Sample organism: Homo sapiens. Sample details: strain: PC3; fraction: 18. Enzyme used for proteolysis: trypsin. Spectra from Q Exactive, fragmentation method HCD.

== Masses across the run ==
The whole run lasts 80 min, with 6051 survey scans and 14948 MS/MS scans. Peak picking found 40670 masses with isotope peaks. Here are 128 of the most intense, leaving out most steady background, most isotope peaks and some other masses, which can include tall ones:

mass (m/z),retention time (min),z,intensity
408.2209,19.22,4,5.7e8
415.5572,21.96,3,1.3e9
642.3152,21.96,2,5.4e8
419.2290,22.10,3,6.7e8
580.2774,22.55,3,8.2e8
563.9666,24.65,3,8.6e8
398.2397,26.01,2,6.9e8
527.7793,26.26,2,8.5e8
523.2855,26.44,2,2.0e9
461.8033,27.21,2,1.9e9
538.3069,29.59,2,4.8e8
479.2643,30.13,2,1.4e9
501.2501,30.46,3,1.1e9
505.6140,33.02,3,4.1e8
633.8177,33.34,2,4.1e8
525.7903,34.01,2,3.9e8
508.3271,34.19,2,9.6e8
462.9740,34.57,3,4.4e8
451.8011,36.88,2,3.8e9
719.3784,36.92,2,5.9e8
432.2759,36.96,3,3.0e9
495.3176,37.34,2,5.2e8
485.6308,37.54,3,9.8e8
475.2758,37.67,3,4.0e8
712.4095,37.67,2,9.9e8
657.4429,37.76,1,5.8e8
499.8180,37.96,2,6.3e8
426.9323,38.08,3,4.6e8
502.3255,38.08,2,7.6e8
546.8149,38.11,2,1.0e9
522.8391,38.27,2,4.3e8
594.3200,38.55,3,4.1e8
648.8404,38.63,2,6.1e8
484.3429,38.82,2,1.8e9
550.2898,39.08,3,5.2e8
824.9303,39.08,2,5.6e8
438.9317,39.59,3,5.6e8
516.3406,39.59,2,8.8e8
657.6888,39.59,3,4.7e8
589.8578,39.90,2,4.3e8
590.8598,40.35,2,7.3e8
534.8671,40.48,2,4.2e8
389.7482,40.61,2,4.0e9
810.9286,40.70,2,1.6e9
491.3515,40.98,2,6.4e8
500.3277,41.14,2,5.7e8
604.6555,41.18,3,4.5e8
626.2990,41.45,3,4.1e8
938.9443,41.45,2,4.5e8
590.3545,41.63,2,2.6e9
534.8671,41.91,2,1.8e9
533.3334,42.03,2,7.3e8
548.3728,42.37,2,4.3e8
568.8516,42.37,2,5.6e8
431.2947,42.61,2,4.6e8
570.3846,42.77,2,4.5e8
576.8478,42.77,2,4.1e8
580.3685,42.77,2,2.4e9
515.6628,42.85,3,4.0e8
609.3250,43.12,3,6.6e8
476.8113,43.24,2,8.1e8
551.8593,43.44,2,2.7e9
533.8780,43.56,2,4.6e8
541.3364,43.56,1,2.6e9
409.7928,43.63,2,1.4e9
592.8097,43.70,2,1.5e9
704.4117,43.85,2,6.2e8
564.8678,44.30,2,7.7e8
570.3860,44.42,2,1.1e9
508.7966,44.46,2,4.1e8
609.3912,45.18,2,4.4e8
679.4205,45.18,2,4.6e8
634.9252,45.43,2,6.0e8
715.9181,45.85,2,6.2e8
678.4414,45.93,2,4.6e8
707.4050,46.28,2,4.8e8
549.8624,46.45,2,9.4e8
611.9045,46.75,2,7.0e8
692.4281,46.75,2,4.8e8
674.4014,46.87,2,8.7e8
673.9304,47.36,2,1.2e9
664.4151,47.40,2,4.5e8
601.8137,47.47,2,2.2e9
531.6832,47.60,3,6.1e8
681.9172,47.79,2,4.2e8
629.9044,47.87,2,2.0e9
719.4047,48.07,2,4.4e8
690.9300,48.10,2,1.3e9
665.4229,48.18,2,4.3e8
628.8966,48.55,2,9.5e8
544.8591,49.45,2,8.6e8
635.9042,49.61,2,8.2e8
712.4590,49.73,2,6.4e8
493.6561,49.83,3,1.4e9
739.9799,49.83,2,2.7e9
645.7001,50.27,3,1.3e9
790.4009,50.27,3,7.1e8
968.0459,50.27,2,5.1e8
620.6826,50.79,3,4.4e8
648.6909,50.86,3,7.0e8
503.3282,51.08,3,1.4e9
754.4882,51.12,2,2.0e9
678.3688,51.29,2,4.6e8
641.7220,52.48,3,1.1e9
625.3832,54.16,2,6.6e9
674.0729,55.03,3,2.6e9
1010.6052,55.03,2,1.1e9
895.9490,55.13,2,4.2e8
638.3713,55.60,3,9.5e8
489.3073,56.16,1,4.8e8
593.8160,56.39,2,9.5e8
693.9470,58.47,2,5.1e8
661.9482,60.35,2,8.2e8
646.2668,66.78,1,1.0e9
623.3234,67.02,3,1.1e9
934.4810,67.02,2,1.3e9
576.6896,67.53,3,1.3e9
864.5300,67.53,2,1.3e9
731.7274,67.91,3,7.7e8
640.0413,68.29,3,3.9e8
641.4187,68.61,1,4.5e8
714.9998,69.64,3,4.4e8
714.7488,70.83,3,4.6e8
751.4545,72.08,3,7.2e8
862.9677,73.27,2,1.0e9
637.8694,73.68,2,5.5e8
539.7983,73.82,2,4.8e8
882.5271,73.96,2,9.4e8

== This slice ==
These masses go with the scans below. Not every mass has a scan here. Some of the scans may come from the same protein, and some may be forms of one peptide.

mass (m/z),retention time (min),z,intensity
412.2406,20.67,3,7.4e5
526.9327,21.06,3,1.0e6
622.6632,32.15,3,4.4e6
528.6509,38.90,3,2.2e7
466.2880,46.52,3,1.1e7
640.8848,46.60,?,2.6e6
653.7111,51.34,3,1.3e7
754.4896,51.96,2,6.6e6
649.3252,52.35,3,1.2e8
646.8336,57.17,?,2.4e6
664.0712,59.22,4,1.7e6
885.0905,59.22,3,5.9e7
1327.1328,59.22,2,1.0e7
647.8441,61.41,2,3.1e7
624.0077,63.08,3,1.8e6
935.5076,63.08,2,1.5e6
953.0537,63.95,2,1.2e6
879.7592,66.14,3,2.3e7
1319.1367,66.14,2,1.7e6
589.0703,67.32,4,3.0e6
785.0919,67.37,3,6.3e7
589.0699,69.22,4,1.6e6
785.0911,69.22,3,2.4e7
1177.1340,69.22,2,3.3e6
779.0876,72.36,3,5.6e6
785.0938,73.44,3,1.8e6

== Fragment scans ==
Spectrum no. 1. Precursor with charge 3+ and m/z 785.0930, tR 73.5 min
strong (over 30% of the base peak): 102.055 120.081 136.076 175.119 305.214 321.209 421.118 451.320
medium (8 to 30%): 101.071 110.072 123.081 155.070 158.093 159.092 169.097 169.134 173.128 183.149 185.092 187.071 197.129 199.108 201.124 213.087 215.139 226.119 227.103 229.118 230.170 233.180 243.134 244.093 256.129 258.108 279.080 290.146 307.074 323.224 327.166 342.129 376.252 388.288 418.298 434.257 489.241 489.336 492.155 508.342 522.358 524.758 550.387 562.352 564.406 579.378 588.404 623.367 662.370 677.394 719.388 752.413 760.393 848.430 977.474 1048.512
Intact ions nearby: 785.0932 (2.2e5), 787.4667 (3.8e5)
Possible sequences: {"[+304.2071]-EEVGEEAIVELVEN[+0.9840]GK[+304.2071]": "99%"}
Source protein: Myosin-9 (MYH9, P35579)
Interpreted peaks:
451.320: y1+
305.214: intact tag
102.055: imm. E
1048.512: b7+
508.342: y2+
662.370: b3+
752.413: y4+
623.367: y3+
434.257: b1+
848.430: b5+
977.474: b6+
719.388: b4+

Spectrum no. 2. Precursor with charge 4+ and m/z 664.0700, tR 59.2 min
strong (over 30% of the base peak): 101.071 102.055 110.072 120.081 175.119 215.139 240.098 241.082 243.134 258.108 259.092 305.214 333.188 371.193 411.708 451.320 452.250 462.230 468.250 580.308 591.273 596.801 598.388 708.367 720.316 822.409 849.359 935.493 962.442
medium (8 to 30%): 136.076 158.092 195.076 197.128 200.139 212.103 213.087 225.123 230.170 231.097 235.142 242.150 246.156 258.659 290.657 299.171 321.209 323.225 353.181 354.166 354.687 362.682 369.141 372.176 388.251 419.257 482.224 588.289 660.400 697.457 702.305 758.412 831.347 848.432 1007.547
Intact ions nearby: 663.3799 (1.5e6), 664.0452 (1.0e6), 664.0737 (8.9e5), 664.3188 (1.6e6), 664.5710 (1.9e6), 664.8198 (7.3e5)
Possible sequences: {"[+304.2071]-M[+15.9949]QQNIQELEEQLEEEESAR": "99%"}
Source protein: Myosin-9 (MYH9, P35579)
Interpreted peaks:
452.250: b1+
102.055: imm. E
720.316: y6+
849.359: y7+
101.071: imm. Q
175.119: y1+
822.409: b4+
591.273: y5+
333.188: y3+
462.230: y4+
962.442: y8+
580.308: b2+
935.493: b5+
305.214: intact tag
371.193: int IQE
708.367: b3+
831.347: y7-H2O+
354.166: int ELE-H2O
758.412: b4-CH4SO+
158.092: y1-NH3+
702.305: y6-H2O+
246.156: y2+
353.181: int IQE-H2O
372.176: int ELE

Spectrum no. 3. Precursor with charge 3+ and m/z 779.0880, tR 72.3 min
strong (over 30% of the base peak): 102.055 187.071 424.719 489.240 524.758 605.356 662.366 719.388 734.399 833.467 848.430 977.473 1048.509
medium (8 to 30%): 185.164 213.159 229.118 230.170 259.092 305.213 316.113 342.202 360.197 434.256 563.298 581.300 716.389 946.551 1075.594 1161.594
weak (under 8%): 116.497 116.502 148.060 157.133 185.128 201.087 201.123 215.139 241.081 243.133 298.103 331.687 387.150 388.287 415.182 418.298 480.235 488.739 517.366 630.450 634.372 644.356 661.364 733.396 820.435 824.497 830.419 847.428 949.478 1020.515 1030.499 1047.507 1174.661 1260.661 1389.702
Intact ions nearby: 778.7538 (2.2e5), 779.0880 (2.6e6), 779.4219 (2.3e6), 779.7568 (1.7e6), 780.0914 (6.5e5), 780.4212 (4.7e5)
Compared with scan 1, the neutral mass is about 18.01 Da lighter. Recurring here: that scan's b1+, b3+, b4+, b5+, b6+ and b7+. Shifted by that mass: scan 1's y3+ to 605.356, y4+ to 734.399.
Possible sequences: {"[+304.2071]-EEVGEEAIVELVEN[-17.0265]GK[+304.2071]": "75%"}
Source protein: Myosin-9 (MYH9, P35579), if the peptide is right
Interpreted peaks:
1048.509: b7+
734.399: y4+
662.366: b3+
848.430: b5+
102.055: imm. E
833.467: y5+
977.473: b6+
605.356: y3+
719.388: b4+
187.071: int GE
563.298: b2+
229.118: int EV
1161.594: b8+
316.113: int GEE
185.164: int IV-CO
259.092: int EE
946.551: y6+
434.256: b1+
213.159: int IV
305.213: intact tag
716.389: y4-H2O+
342.202: int IVE
1075.594: y7+
298.103: int GEE-H2O
201.123: int EV-CO
215.139: int EL-CO
644.356: b3-H2O+
201.087: int EA
1020.515: a7+
243.133: int EL
830.419: b5-H2O+
1174.661: y8+
949.478: a6+
634.372: a3+
241.081: int EE-H2O
387.150: int GEEA
157.133: int AI-CO
820.435: a5+
1389.702: b10+
185.128: int AI
1260.661: b9+
415.182: int EVGE
1030.499: b7-H2O+

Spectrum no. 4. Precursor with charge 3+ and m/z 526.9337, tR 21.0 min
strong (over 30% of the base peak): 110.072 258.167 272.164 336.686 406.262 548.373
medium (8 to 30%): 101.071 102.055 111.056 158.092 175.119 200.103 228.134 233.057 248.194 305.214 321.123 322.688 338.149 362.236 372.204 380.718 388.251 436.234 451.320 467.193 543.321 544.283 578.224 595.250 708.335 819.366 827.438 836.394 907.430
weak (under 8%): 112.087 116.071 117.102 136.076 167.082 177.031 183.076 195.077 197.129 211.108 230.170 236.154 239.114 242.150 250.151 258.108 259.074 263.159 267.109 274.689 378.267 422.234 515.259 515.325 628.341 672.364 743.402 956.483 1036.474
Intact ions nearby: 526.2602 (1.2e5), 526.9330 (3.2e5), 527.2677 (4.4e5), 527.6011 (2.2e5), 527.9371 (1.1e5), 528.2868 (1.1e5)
Possible sequences: {"[+304.2071]-THEAQIQEM[+31.9898]R": "90%"}
Source protein: Myosin-9 (MYH9, P35579)
Interpreted peaks:
110.072: imm. H
406.262: b1+
336.686: b3++
272.164: b2++
543.321: b2+
102.055: imm. E
708.335: y5+
372.204: b4++
338.149: y2+
175.119: y1+
907.430: y7+
595.250: y4+
101.071: imm. Q
836.394: y6+
436.234: b5++
305.214: intact tag
158.092: y1-NH3+
819.366: y6-NH3+
578.224: y4-NH3+
200.103: int AQ
467.193: y3+
321.123: y2-NH3+
378.267: a1+
743.402: b4+
515.325: a2+
267.109: int HE
239.114: int HE-CO
1036.474: y8+
112.087: imm. R-NH3
672.364: b3+
258.108: int QE
263.159: b2-H2O++
242.150: int QI

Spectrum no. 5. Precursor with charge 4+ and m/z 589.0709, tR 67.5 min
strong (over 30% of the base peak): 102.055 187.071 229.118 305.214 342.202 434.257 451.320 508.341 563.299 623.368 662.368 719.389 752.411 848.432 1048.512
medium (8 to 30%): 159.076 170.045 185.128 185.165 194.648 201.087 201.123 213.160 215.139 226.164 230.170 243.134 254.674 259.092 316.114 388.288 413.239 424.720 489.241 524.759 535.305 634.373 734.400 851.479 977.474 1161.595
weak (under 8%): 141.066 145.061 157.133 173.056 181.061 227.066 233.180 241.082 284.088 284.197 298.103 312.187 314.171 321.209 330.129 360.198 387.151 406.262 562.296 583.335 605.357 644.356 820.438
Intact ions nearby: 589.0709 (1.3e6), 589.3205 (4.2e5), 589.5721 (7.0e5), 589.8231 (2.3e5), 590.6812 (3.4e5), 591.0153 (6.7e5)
Same neutral mass as scan 1, in a different charge state, but 6 min earlier. Recurring here: that scan's b4+, b5+, b6+, b7+, y1+, y2+, y3+ and y4+.
Possible sequences: {"[+304.2071]-EEVGEEAIVELVEN[+0.9840]GK[+304.2071]": "99%"}
Source protein: Myosin-9 (MYH9, P35579)
Interpreted peaks:
563.299: b2+
102.055: imm. E
508.341: y2+
662.368: b3+
623.368: y3+
451.320: y1+
719.389: b4+
1048.512: b7+
229.118: int EV
848.432: b5+
187.071: int GE
752.411: y4+
434.257: b1+
342.202: int IVE
305.214: intact tag
977.474: b6+
185.165: int IV-CO
213.160: int IV
734.400: y4-H2O+
316.114: int GEE
535.305: a2+
201.123: int EV-CO
226.164: y1++
259.092: int EE
243.134: int EL
634.373: a3+
159.076: int GE-CO
201.087: int EA
185.128: int AI
254.674: y2++
215.139: int EL-CO
851.479: y5+
413.239: int EAIV
1161.595: b8+
314.171: int EAI
644.356: b3-H2O+
298.103: int GEE-H2O
241.082: int EE-H2O
605.357: y3-H2O+
157.133: int AI-CO
284.197: int AIV
312.187: y3++
145.061: int N[+0.9840]G-CO
173.056: int N[+0.9840]G
387.151: int GEEA
820.438: a5+
330.129: int EEA
406.262: a1+

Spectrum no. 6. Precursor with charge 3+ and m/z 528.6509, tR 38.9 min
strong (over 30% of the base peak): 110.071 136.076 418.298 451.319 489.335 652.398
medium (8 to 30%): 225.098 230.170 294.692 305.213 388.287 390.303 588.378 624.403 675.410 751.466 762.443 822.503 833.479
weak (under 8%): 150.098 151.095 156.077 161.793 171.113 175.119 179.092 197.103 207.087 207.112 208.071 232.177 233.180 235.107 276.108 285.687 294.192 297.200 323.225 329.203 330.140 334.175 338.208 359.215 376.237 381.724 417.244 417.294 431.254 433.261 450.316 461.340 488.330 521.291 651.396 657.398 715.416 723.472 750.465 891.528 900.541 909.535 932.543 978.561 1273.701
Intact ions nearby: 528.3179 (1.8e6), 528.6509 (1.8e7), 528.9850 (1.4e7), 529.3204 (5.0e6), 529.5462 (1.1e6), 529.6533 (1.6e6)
Possible sequences: {"[+304.2071]-LAYVASSHK[+304.2071]": "99%"}
Source protein: Myosin-9 (MYH9, P35579)
Interpreted peaks:
652.398: b3+
489.335: b2+
451.319: y1+
110.071: imm. H
136.076: imm. Y
418.298: b1+
751.466: b4+
294.692: y2++
305.213: intact tag
588.378: y2+
624.403: a3+
822.503: b5+
833.479: y5+
762.443: y4+
675.410: y3+
390.303: a1+
225.098: int SH
723.472: a4+
338.208: y3++
909.535: b6+
171.113: int VA
197.103: int SH-CO
891.528: b6-H2O+
381.724: y4++
461.340: a2+
932.543: y6+
978.561: b7-H2O+
235.107: int AY
417.244: y5++
207.112: int AY-CO
657.398: y3-H2O+
334.175: int AYV
329.203: y3-H2O++
207.087: int SH-H2O

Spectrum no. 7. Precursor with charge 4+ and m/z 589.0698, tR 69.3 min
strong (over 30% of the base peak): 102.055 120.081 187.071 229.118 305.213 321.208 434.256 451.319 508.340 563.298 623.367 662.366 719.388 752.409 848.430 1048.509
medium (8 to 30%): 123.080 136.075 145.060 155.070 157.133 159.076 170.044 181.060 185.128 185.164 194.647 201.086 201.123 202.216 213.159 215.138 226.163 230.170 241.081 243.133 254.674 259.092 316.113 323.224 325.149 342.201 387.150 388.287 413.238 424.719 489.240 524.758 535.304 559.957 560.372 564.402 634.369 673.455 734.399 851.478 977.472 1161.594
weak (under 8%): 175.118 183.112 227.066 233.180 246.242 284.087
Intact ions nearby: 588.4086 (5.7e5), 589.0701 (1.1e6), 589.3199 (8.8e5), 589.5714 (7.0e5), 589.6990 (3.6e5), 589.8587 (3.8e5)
The same precursor as scan 5, but 2 min later. Recurring here: scan 5's b8+, y1+, y1++, y2+, y2++, y3+, y4+ and y5+.
Possible sequences: {"[+304.2071]-EEVGEEAIVELVEN[+0.9840]GK[+304.2071]": "99%"}
Source protein: Myosin-9 (MYH9, P35579)
Interpreted peaks:
563.298: b2+
102.055: imm. E
451.319: y1+
662.366: b3+
508.340: y2+
623.367: y3+
719.388: b4+
1048.509: b7+
229.118: int EV
848.430: b5+
752.409: y4+
305.213: intact tag
187.071: int GE
434.256: b1+
342.201: int IVE
977.472: b6+
185.164: int IV-CO
213.159: int IV
201.123: int EV-CO
316.113: int GEE
535.304: a2+
734.399: y4-H2O+
226.163: y1++
259.092: int EE
215.138: int EL-CO
254.674: y2++
851.478: y5+
243.133: int EL
201.086: int EA
413.238: int EAIV
634.369: a3+
185.128: int AI
159.076: int GE-CO
1161.594: b8+
387.150: int GEEA
241.081: int EE-H2O
157.133: int AI-CO

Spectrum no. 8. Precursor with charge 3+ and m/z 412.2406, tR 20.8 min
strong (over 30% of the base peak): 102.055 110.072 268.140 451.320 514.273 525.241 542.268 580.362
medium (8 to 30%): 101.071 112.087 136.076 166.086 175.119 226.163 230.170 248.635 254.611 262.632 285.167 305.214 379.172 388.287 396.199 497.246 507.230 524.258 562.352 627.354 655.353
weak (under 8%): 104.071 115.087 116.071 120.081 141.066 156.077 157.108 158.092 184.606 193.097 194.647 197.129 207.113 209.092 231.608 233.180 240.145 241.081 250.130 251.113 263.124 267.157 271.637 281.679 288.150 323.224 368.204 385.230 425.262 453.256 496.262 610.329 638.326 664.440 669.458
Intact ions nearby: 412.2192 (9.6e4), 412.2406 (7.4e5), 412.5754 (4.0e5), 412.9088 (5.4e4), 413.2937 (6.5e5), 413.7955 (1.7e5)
Possible sequences: {"QRQELEK[+304.2071]": "98%"}
Source protein: Myosin-9 (MYH9, P35579)
Interpreted peaks:
451.320: y1+
542.268: b4+
102.055: imm. E
580.362: y2+
514.273: a4+
268.140: b2-NH3+
525.241: b4-NH3+
396.199: b3-NH3+
305.214: intact tag
562.352: y2-H2O+
285.167: b2+
101.071: a1+
262.632: b4-H2O++
655.353: b5+
524.258: b4-H2O+
627.354: a5+
226.163: y1++
112.087: imm. R-NH3
638.326: b5-NH3+
281.679: y2-H2O++
271.637: b4++
385.230: a3+
263.124: b4-NH3++
267.157: b2-H2O+

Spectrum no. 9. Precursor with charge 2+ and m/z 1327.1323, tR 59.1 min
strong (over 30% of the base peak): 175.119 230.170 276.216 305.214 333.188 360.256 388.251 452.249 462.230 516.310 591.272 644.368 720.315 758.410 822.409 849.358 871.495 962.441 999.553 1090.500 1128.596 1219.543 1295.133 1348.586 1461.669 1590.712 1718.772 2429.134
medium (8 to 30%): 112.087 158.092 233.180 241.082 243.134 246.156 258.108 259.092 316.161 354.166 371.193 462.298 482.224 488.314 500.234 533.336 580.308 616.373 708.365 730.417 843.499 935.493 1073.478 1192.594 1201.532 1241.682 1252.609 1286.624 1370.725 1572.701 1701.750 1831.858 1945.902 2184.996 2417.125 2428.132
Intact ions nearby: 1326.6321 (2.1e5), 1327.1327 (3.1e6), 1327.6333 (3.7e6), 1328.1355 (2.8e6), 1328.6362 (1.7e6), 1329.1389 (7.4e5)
The same neutral mass as scan 2, in a different charge state and at about the same time. Shared peaks include scan 2's y1+, y2+, y3+, y4+, y5+, y6+, y7+ and y8+.
Possible sequences: {"[+304.2071]-M[+15.9949]QQNIQELEEQLEEEESAR": "99%"}
Source protein: Myosin-9 (MYH9, P35579)
Interpreted peaks:
175.119: y1+
758.410: b4-CH4SO+
333.188: y3+
591.272: y5+
720.315: y6+
1295.133: precursor-CH4SO++
462.230: y4+
1219.543: y10+
871.495: b5-CH4SO+
452.249: b1+
1461.669: y12+
516.310: b2-CH4SO+
305.214: intact tag
644.368: b3-CH4SO+
1090.500: y9+
822.409: b4+
849.358: y7+
1348.586: y11+
962.441: y8+
1718.772: y14+
1128.596: b7-CH4SO+
999.553: b6-CH4SO+
1590.712: y13+
1701.750: y14-NH3+
246.156: y2+
935.493: b5+
158.092: y1-NH3+
1831.858: y15+
580.308: b2+
708.365: b3+
259.092: int EE
1945.902: y16+
258.108: int QE
241.082: int EE-H2O
1073.478: y9-NH3+
1241.682: b8-CH4SO+
371.193: int IQE
1192.594: b7+
243.134: int EL
112.087: imm. R-NH3
316.161: y3-NH3+
1370.725: b9-CH4SO+
500.234: int QELE
1201.532: y10-H2O+
2184.996: y18-NH3+
1572.701: y13-H2O+

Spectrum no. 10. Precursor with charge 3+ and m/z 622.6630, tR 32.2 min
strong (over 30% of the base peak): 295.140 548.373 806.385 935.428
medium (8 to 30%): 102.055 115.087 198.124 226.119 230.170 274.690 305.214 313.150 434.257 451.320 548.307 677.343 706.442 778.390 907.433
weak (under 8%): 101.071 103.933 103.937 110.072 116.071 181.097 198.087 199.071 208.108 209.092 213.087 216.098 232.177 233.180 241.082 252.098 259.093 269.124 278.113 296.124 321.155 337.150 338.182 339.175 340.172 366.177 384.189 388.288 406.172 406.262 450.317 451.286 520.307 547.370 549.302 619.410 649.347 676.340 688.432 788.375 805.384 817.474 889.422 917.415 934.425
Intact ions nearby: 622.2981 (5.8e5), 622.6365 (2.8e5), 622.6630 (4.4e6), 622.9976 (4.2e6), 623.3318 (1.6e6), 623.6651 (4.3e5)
Possible sequences: {"[+304.2071]-ENEEEPQSAPK[+304.2071]": "99%"}
Source protein: Transcription elongation factor A protein-like 1 (TCEAL1, Q15170)
Interpreted peaks:
548.373: y2+
935.428: b5+
806.385: b4+
295.140: int PQS-H2O
226.119: int PQ
451.320: y1+
677.343: b3+
274.690: y2++
102.055: imm. E
434.257: b1+
907.433: a5+
706.442: y4+
313.150: int PQS
305.214: intact tag
778.390: a4+
198.124: int PQ-CO
619.410: y3+
649.347: a3+
198.087: int QS-H2O
241.082: int EE-H2O
917.415: b5-H2O+
101.071: imm. Q
259.093: int EE
406.262: a1+
216.098: int QS
817.474: y5-NH3+
384.189: int PQSA
788.375: b4-H2O+
520.307: a2+
688.432: y4-H2O+

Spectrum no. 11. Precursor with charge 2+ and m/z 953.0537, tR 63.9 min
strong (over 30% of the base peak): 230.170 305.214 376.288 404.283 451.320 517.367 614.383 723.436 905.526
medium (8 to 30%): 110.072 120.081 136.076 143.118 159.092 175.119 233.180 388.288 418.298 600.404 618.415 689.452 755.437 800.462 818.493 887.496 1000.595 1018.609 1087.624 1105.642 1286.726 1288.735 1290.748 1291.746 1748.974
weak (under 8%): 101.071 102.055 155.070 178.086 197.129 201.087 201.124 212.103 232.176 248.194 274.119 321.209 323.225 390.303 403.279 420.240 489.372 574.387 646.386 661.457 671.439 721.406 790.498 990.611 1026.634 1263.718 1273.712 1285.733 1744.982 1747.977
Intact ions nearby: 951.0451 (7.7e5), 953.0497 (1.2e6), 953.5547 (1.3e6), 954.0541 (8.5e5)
Possible sequences: {"[+304.2071]-VLTAESLSWYK[+304.2071]": "99%"}
Source protein: Dynamin-2 (DNM2, P50570) (or a close relative)
Interpreted peaks:
404.283: b1+
451.320: y1+
305.214: intact tag
376.288: a1+
517.367: b2+
614.383: y2+
905.526: b6+
618.415: b3+
818.493: b5+
887.496: y4+
689.452: b4+
800.462: y3+
1105.642: b8+
136.076: imm. Y
1018.609: b7+
159.092: imm. W
600.404: b3-H2O+
1273.712: b9-H2O+
102.055: imm. E
661.457: a4+
201.087: int AE
990.611: a7+
671.439: b4-H2O+
489.372: a2+
274.119: int SW
790.498: a5+
201.124: int SL

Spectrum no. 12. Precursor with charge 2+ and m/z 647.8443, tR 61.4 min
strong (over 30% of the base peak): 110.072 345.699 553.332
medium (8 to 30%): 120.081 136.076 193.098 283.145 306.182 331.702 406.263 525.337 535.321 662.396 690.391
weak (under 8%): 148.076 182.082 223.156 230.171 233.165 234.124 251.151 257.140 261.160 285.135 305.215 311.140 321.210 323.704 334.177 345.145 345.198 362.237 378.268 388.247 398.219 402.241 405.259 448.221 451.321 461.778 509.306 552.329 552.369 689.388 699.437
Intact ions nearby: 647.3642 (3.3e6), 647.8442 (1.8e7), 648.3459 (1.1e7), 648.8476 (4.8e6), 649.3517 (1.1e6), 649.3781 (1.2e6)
Possible sequences: {"[+304.2071]-TFHIFYY": "98%"}
Source protein: Myosin-9 (MYH9, P35579) (or a close relative)
Interpreted peaks:
110.072: imm. H
553.332: b2+
690.391: b3+
136.076: imm. Y
406.263: b1+
120.081: imm. F
662.396: a3+
525.337: a2+
535.321: b2-H2O+
283.145: int FY-CO
402.241: b4++
261.160: int IF
345.145: y2+
305.215: intact tag
233.165: int IF-CO
182.082: y1+
223.156: int HI-CO
378.268: a1+
257.140: int FH-CO
285.135: int FH
251.151: int HI
311.140: int FY
398.219: int FHI

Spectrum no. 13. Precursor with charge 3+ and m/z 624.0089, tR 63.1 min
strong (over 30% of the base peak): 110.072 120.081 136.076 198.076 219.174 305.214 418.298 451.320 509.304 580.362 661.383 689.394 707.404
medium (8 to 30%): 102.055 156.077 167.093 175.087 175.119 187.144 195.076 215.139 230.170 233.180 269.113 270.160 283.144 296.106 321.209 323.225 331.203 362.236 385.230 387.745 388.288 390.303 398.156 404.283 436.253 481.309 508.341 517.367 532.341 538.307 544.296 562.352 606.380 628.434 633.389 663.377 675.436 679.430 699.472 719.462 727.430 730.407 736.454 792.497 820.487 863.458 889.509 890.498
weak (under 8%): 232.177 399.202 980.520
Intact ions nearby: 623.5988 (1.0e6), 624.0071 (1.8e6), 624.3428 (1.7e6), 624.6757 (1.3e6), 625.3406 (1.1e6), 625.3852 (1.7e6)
Possible sequences: {"[+304.2071]-GFPTIC[+57.0215]YFEK[+304.2071]": "99%"}
Source protein: Protein disulfide-isomerase A5 (PDIA5, Q14554)
Interpreted peaks:
509.304: b2+
451.320: y1+
136.076: imm. Y
580.362: y2+
707.404: b4+
120.081: imm. F
689.394: b4-H2O+
305.214: intact tag
562.352: y2-H2O+
727.430: y3+
362.236: b1+
481.309: a2+
820.487: b5+
102.055: imm. E
890.498: y4+
792.497: a5+
187.144: int TI-CO
215.139: int TI
980.520: b6+

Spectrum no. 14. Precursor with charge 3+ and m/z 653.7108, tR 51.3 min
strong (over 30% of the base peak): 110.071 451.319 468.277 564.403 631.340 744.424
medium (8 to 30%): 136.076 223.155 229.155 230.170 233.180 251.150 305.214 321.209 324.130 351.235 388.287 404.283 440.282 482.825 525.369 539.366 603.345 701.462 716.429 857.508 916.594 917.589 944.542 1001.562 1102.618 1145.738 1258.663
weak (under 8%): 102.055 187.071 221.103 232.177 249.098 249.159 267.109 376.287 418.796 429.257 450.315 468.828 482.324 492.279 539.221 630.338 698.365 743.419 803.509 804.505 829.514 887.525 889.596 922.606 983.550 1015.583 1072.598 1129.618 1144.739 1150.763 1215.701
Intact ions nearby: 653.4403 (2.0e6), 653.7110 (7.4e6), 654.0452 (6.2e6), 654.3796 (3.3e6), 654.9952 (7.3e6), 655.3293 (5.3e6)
Possible sequences: {"[+304.2071]-YYLLSGAGEHLK[+304.2071]": "99%"}
Source protein: Myosin-9 (MYH9, P35579)
Interpreted peaks:
110.071: imm. H
451.319: y1+
744.424: b3+
631.340: b2+
564.403: y2+
468.277: b1+
857.508: b4+
305.214: intact tag
701.462: y3+
351.235: y3++
136.076: imm. Y
1258.663: b9+
223.155: int HL-CO
251.150: int HL
440.282: a1+
1102.618: y8+
716.429: a3+
944.542: b5+
324.130: int GEH
1001.562: b6+
603.345: a2+
1129.618: b8+
887.525: y5+
698.365: b10++
1072.598: b7+
267.109: int EH
187.071: int GE
102.055: imm. E
1015.583: y7+
1215.701: y9+
249.098: int EH-H2O
983.550: b6-H2O+
829.514: a4+

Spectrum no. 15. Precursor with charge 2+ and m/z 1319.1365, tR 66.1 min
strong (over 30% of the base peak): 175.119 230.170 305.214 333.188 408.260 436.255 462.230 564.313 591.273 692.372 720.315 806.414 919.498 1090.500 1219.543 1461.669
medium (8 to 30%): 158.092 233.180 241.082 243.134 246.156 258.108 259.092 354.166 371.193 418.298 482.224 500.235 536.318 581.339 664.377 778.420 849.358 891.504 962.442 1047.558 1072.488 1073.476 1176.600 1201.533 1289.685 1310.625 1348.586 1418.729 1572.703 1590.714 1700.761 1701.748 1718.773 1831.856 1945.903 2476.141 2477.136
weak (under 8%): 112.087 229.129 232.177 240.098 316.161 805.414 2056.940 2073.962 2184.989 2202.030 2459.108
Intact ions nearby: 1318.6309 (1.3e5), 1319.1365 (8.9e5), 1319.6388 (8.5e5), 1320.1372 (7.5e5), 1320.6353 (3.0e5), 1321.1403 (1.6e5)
Compared with scan 9, the neutral mass is about 15.99 Da lighter. Recurring here: that scan's y9+, y10+, y11+, y12+, y13+, y14+, y15+ and y16+. Moved by the same mass: that scan's b1+ to 436.255, b2+ to 564.313, b3+ to 692.372, b4+ to 806.414, b5+ to 919.498.
Possible sequences: {"[+304.2071]-MQQNIQELEEQLEEEESAR": "99%"}
Source protein: Myosin-9 (MYH9, P35579)
Interpreted peaks:
436.255: b1+
806.414: b4+
564.313: b2+
175.119: y1+
720.315: y6+
919.498: b5+
333.188: y3+
591.273: y5+
408.260: a1+
1219.543: y10+
1461.669: y12+
692.372: b3+
462.230: y4+
1090.500: y9+
305.214: intact tag
1718.773: y14+
1176.600: b7+
1047.558: b6+
962.442: y8+
1348.586: y11+
849.358: y7+
1590.714: y13+
891.504: a5+
1701.748: y14-NH3+
1945.903: y16+
1831.856: y15+
1310.625: precursor-NH3++
778.420: a4+
536.318: a2+
259.092: int EE
664.377: a3+
1289.685: b8+
241.082: int EE-H2O
258.108: int QE
1073.476: y9-NH3+
246.156: y2+
158.092: y1-NH3+
371.193: int IQE
1418.729: b9+
1201.533: y10-H2O+
243.134: int EL
500.235: int QELE
1072.488: y9-H2O+
1572.703: y13-H2O+
1700.761: y14-H2O+
2056.940: y17-NH3+
2184.989: y18-NH3+
229.129: y2-NH3+
316.161: y3-NH3+
2202.030: y18+
112.087: imm. R-NH3
2073.962: y17+
240.098: int QE-H2O

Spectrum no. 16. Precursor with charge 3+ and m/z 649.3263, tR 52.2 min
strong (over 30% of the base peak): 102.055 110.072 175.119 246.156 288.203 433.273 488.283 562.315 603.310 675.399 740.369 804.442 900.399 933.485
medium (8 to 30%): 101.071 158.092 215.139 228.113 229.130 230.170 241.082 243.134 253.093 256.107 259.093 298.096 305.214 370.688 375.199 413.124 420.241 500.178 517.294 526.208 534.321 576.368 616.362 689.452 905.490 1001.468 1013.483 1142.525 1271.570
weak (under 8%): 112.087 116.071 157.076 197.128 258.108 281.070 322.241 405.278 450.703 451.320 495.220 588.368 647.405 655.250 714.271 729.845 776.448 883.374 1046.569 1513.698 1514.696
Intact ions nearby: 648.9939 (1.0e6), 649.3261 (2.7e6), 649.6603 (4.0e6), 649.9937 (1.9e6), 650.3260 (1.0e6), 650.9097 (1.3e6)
Possible sequences: {"[+304.2071]-QELEEIC[+57.0215]HDLEAR": "99%"}
Source protein: Myosin-9 (MYH9, P35579)
Interpreted peaks:
562.315: b2+
246.156: y2+
110.072: imm. H
488.283: y4+
102.055: imm. E
900.399: y7+
603.310: y5+
804.442: b4+
933.485: b5+
175.119: y1+
433.273: b1+
675.399: b3+
740.369: y6+
370.688: y6++
298.096: int C[+57.0215]H
413.124: int C[+57.0215]HD
1013.483: y8+
305.214: intact tag
253.093: int HD
158.092: y1-NH3+
534.321: a2+
1142.525: y9+
241.082: int EE-H2O
1271.570: y10+
259.093: int EE
101.071: imm. Q
375.199: y3+
243.134: int EL
215.139: int EL-CO
229.130: y2-NH3+
526.208: int IC[+57.0215]HD
905.490: a5+
647.405: a3+
405.278: a1+
776.448: a4+
450.703: y7++
1046.569: b6+
883.374: y7-NH3+
112.087: imm. R-NH3
729.845: b9++
495.220: int HDLE
1514.696: y12+ isotope
1513.698: y12+

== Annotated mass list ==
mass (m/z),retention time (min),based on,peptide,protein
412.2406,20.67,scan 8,QRQELEK[+304.2071],MYH9
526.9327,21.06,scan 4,[+304.2071]-THEAQIQEM[+31.9898]R,MYH9
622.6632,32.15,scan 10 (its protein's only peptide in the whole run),[+304.2071]-ENEEEPQSAPK[+304.2071],TCEAL1 (rests on one peptide)
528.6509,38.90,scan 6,[+304.2071]-LAYVASSHK[+304.2071],MYH9
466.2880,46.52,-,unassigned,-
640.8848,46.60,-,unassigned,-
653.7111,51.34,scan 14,[+304.2071]-YYLLSGAGEHLK[+304.2071],MYH9
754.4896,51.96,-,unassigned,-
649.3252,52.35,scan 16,[+304.2071]-QELEEIC[+57.0215]HDLEAR,MYH9
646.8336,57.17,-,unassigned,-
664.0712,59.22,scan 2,[+304.2071]-M[+15.9949]QQNIQELEEQLEEEESAR,MYH9
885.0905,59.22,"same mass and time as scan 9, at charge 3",[+304.2071]-M[+15.9949]QQNIQELEEQLEEEESAR,MYH9
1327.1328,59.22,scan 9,[+304.2071]-M[+15.9949]QQNIQELEEQLEEEESAR,MYH9
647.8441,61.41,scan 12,[+304.2071]-TFHIFYY,MYH9 (or a close relative)
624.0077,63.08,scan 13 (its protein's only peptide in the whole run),[+304.2071]-GFPTIC[+57.0215]YFEK[+304.2071],PDIA5 (rests on one peptide)
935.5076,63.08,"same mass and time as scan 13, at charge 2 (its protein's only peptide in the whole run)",[+304.2071]-GFPTIC[+57.0215]YFEK[+304.2071],PDIA5 (rests on one peptide)
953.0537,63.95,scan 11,[+304.2071]-VLTAESLSWYK[+304.2071],DNM2 (or a close relative)
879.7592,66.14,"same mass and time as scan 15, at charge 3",[+304.2071]-MQQNIQELEEQLEEEESAR,MYH9
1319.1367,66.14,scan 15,[+304.2071]-MQQNIQELEEQLEEEESAR,MYH9
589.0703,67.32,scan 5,[+304.2071]-EEVGEEAIVELVEN[+0.9840]GK[+304.2071],MYH9
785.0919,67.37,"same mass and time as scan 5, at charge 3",[+304.2071]-EEVGEEAIVELVEN[+0.9840]GK[+304.2071],MYH9
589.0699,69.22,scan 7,[+304.2071]-EEVGEEAIVELVEN[+0.9840]GK[+304.2071],MYH9
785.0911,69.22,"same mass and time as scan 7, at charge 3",[+304.2071]-EEVGEEAIVELVEN[+0.9840]GK[+304.2071],MYH9
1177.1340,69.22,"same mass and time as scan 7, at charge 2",[+304.2071]-EEVGEEAIVELVEN[+0.9840]GK[+304.2071],MYH9
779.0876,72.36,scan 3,[+304.2071]-EEVGEEAIVELVEN[-17.0265]GK[+304.2071] (uncertain),"MYH9, if the peptide is right"
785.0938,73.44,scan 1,[+304.2071]-EEVGEEAIVELVEN[+0.9840]GK[+304.2071],MYH9

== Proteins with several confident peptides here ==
- Scans 1, 2, 4, 5, 6, 7, 8, 9, 12, 14, 15 and 16: 8 peptides of Myosin-9 (MYH9, P35579). These scans cover residues 48-63, 191-199, 273-289, 911-923, 941-959, 1042-1048 and 1182-1191 of its 1960 residues. 1 of the peptides could also come from a close relative. Scan 3 may belong here too.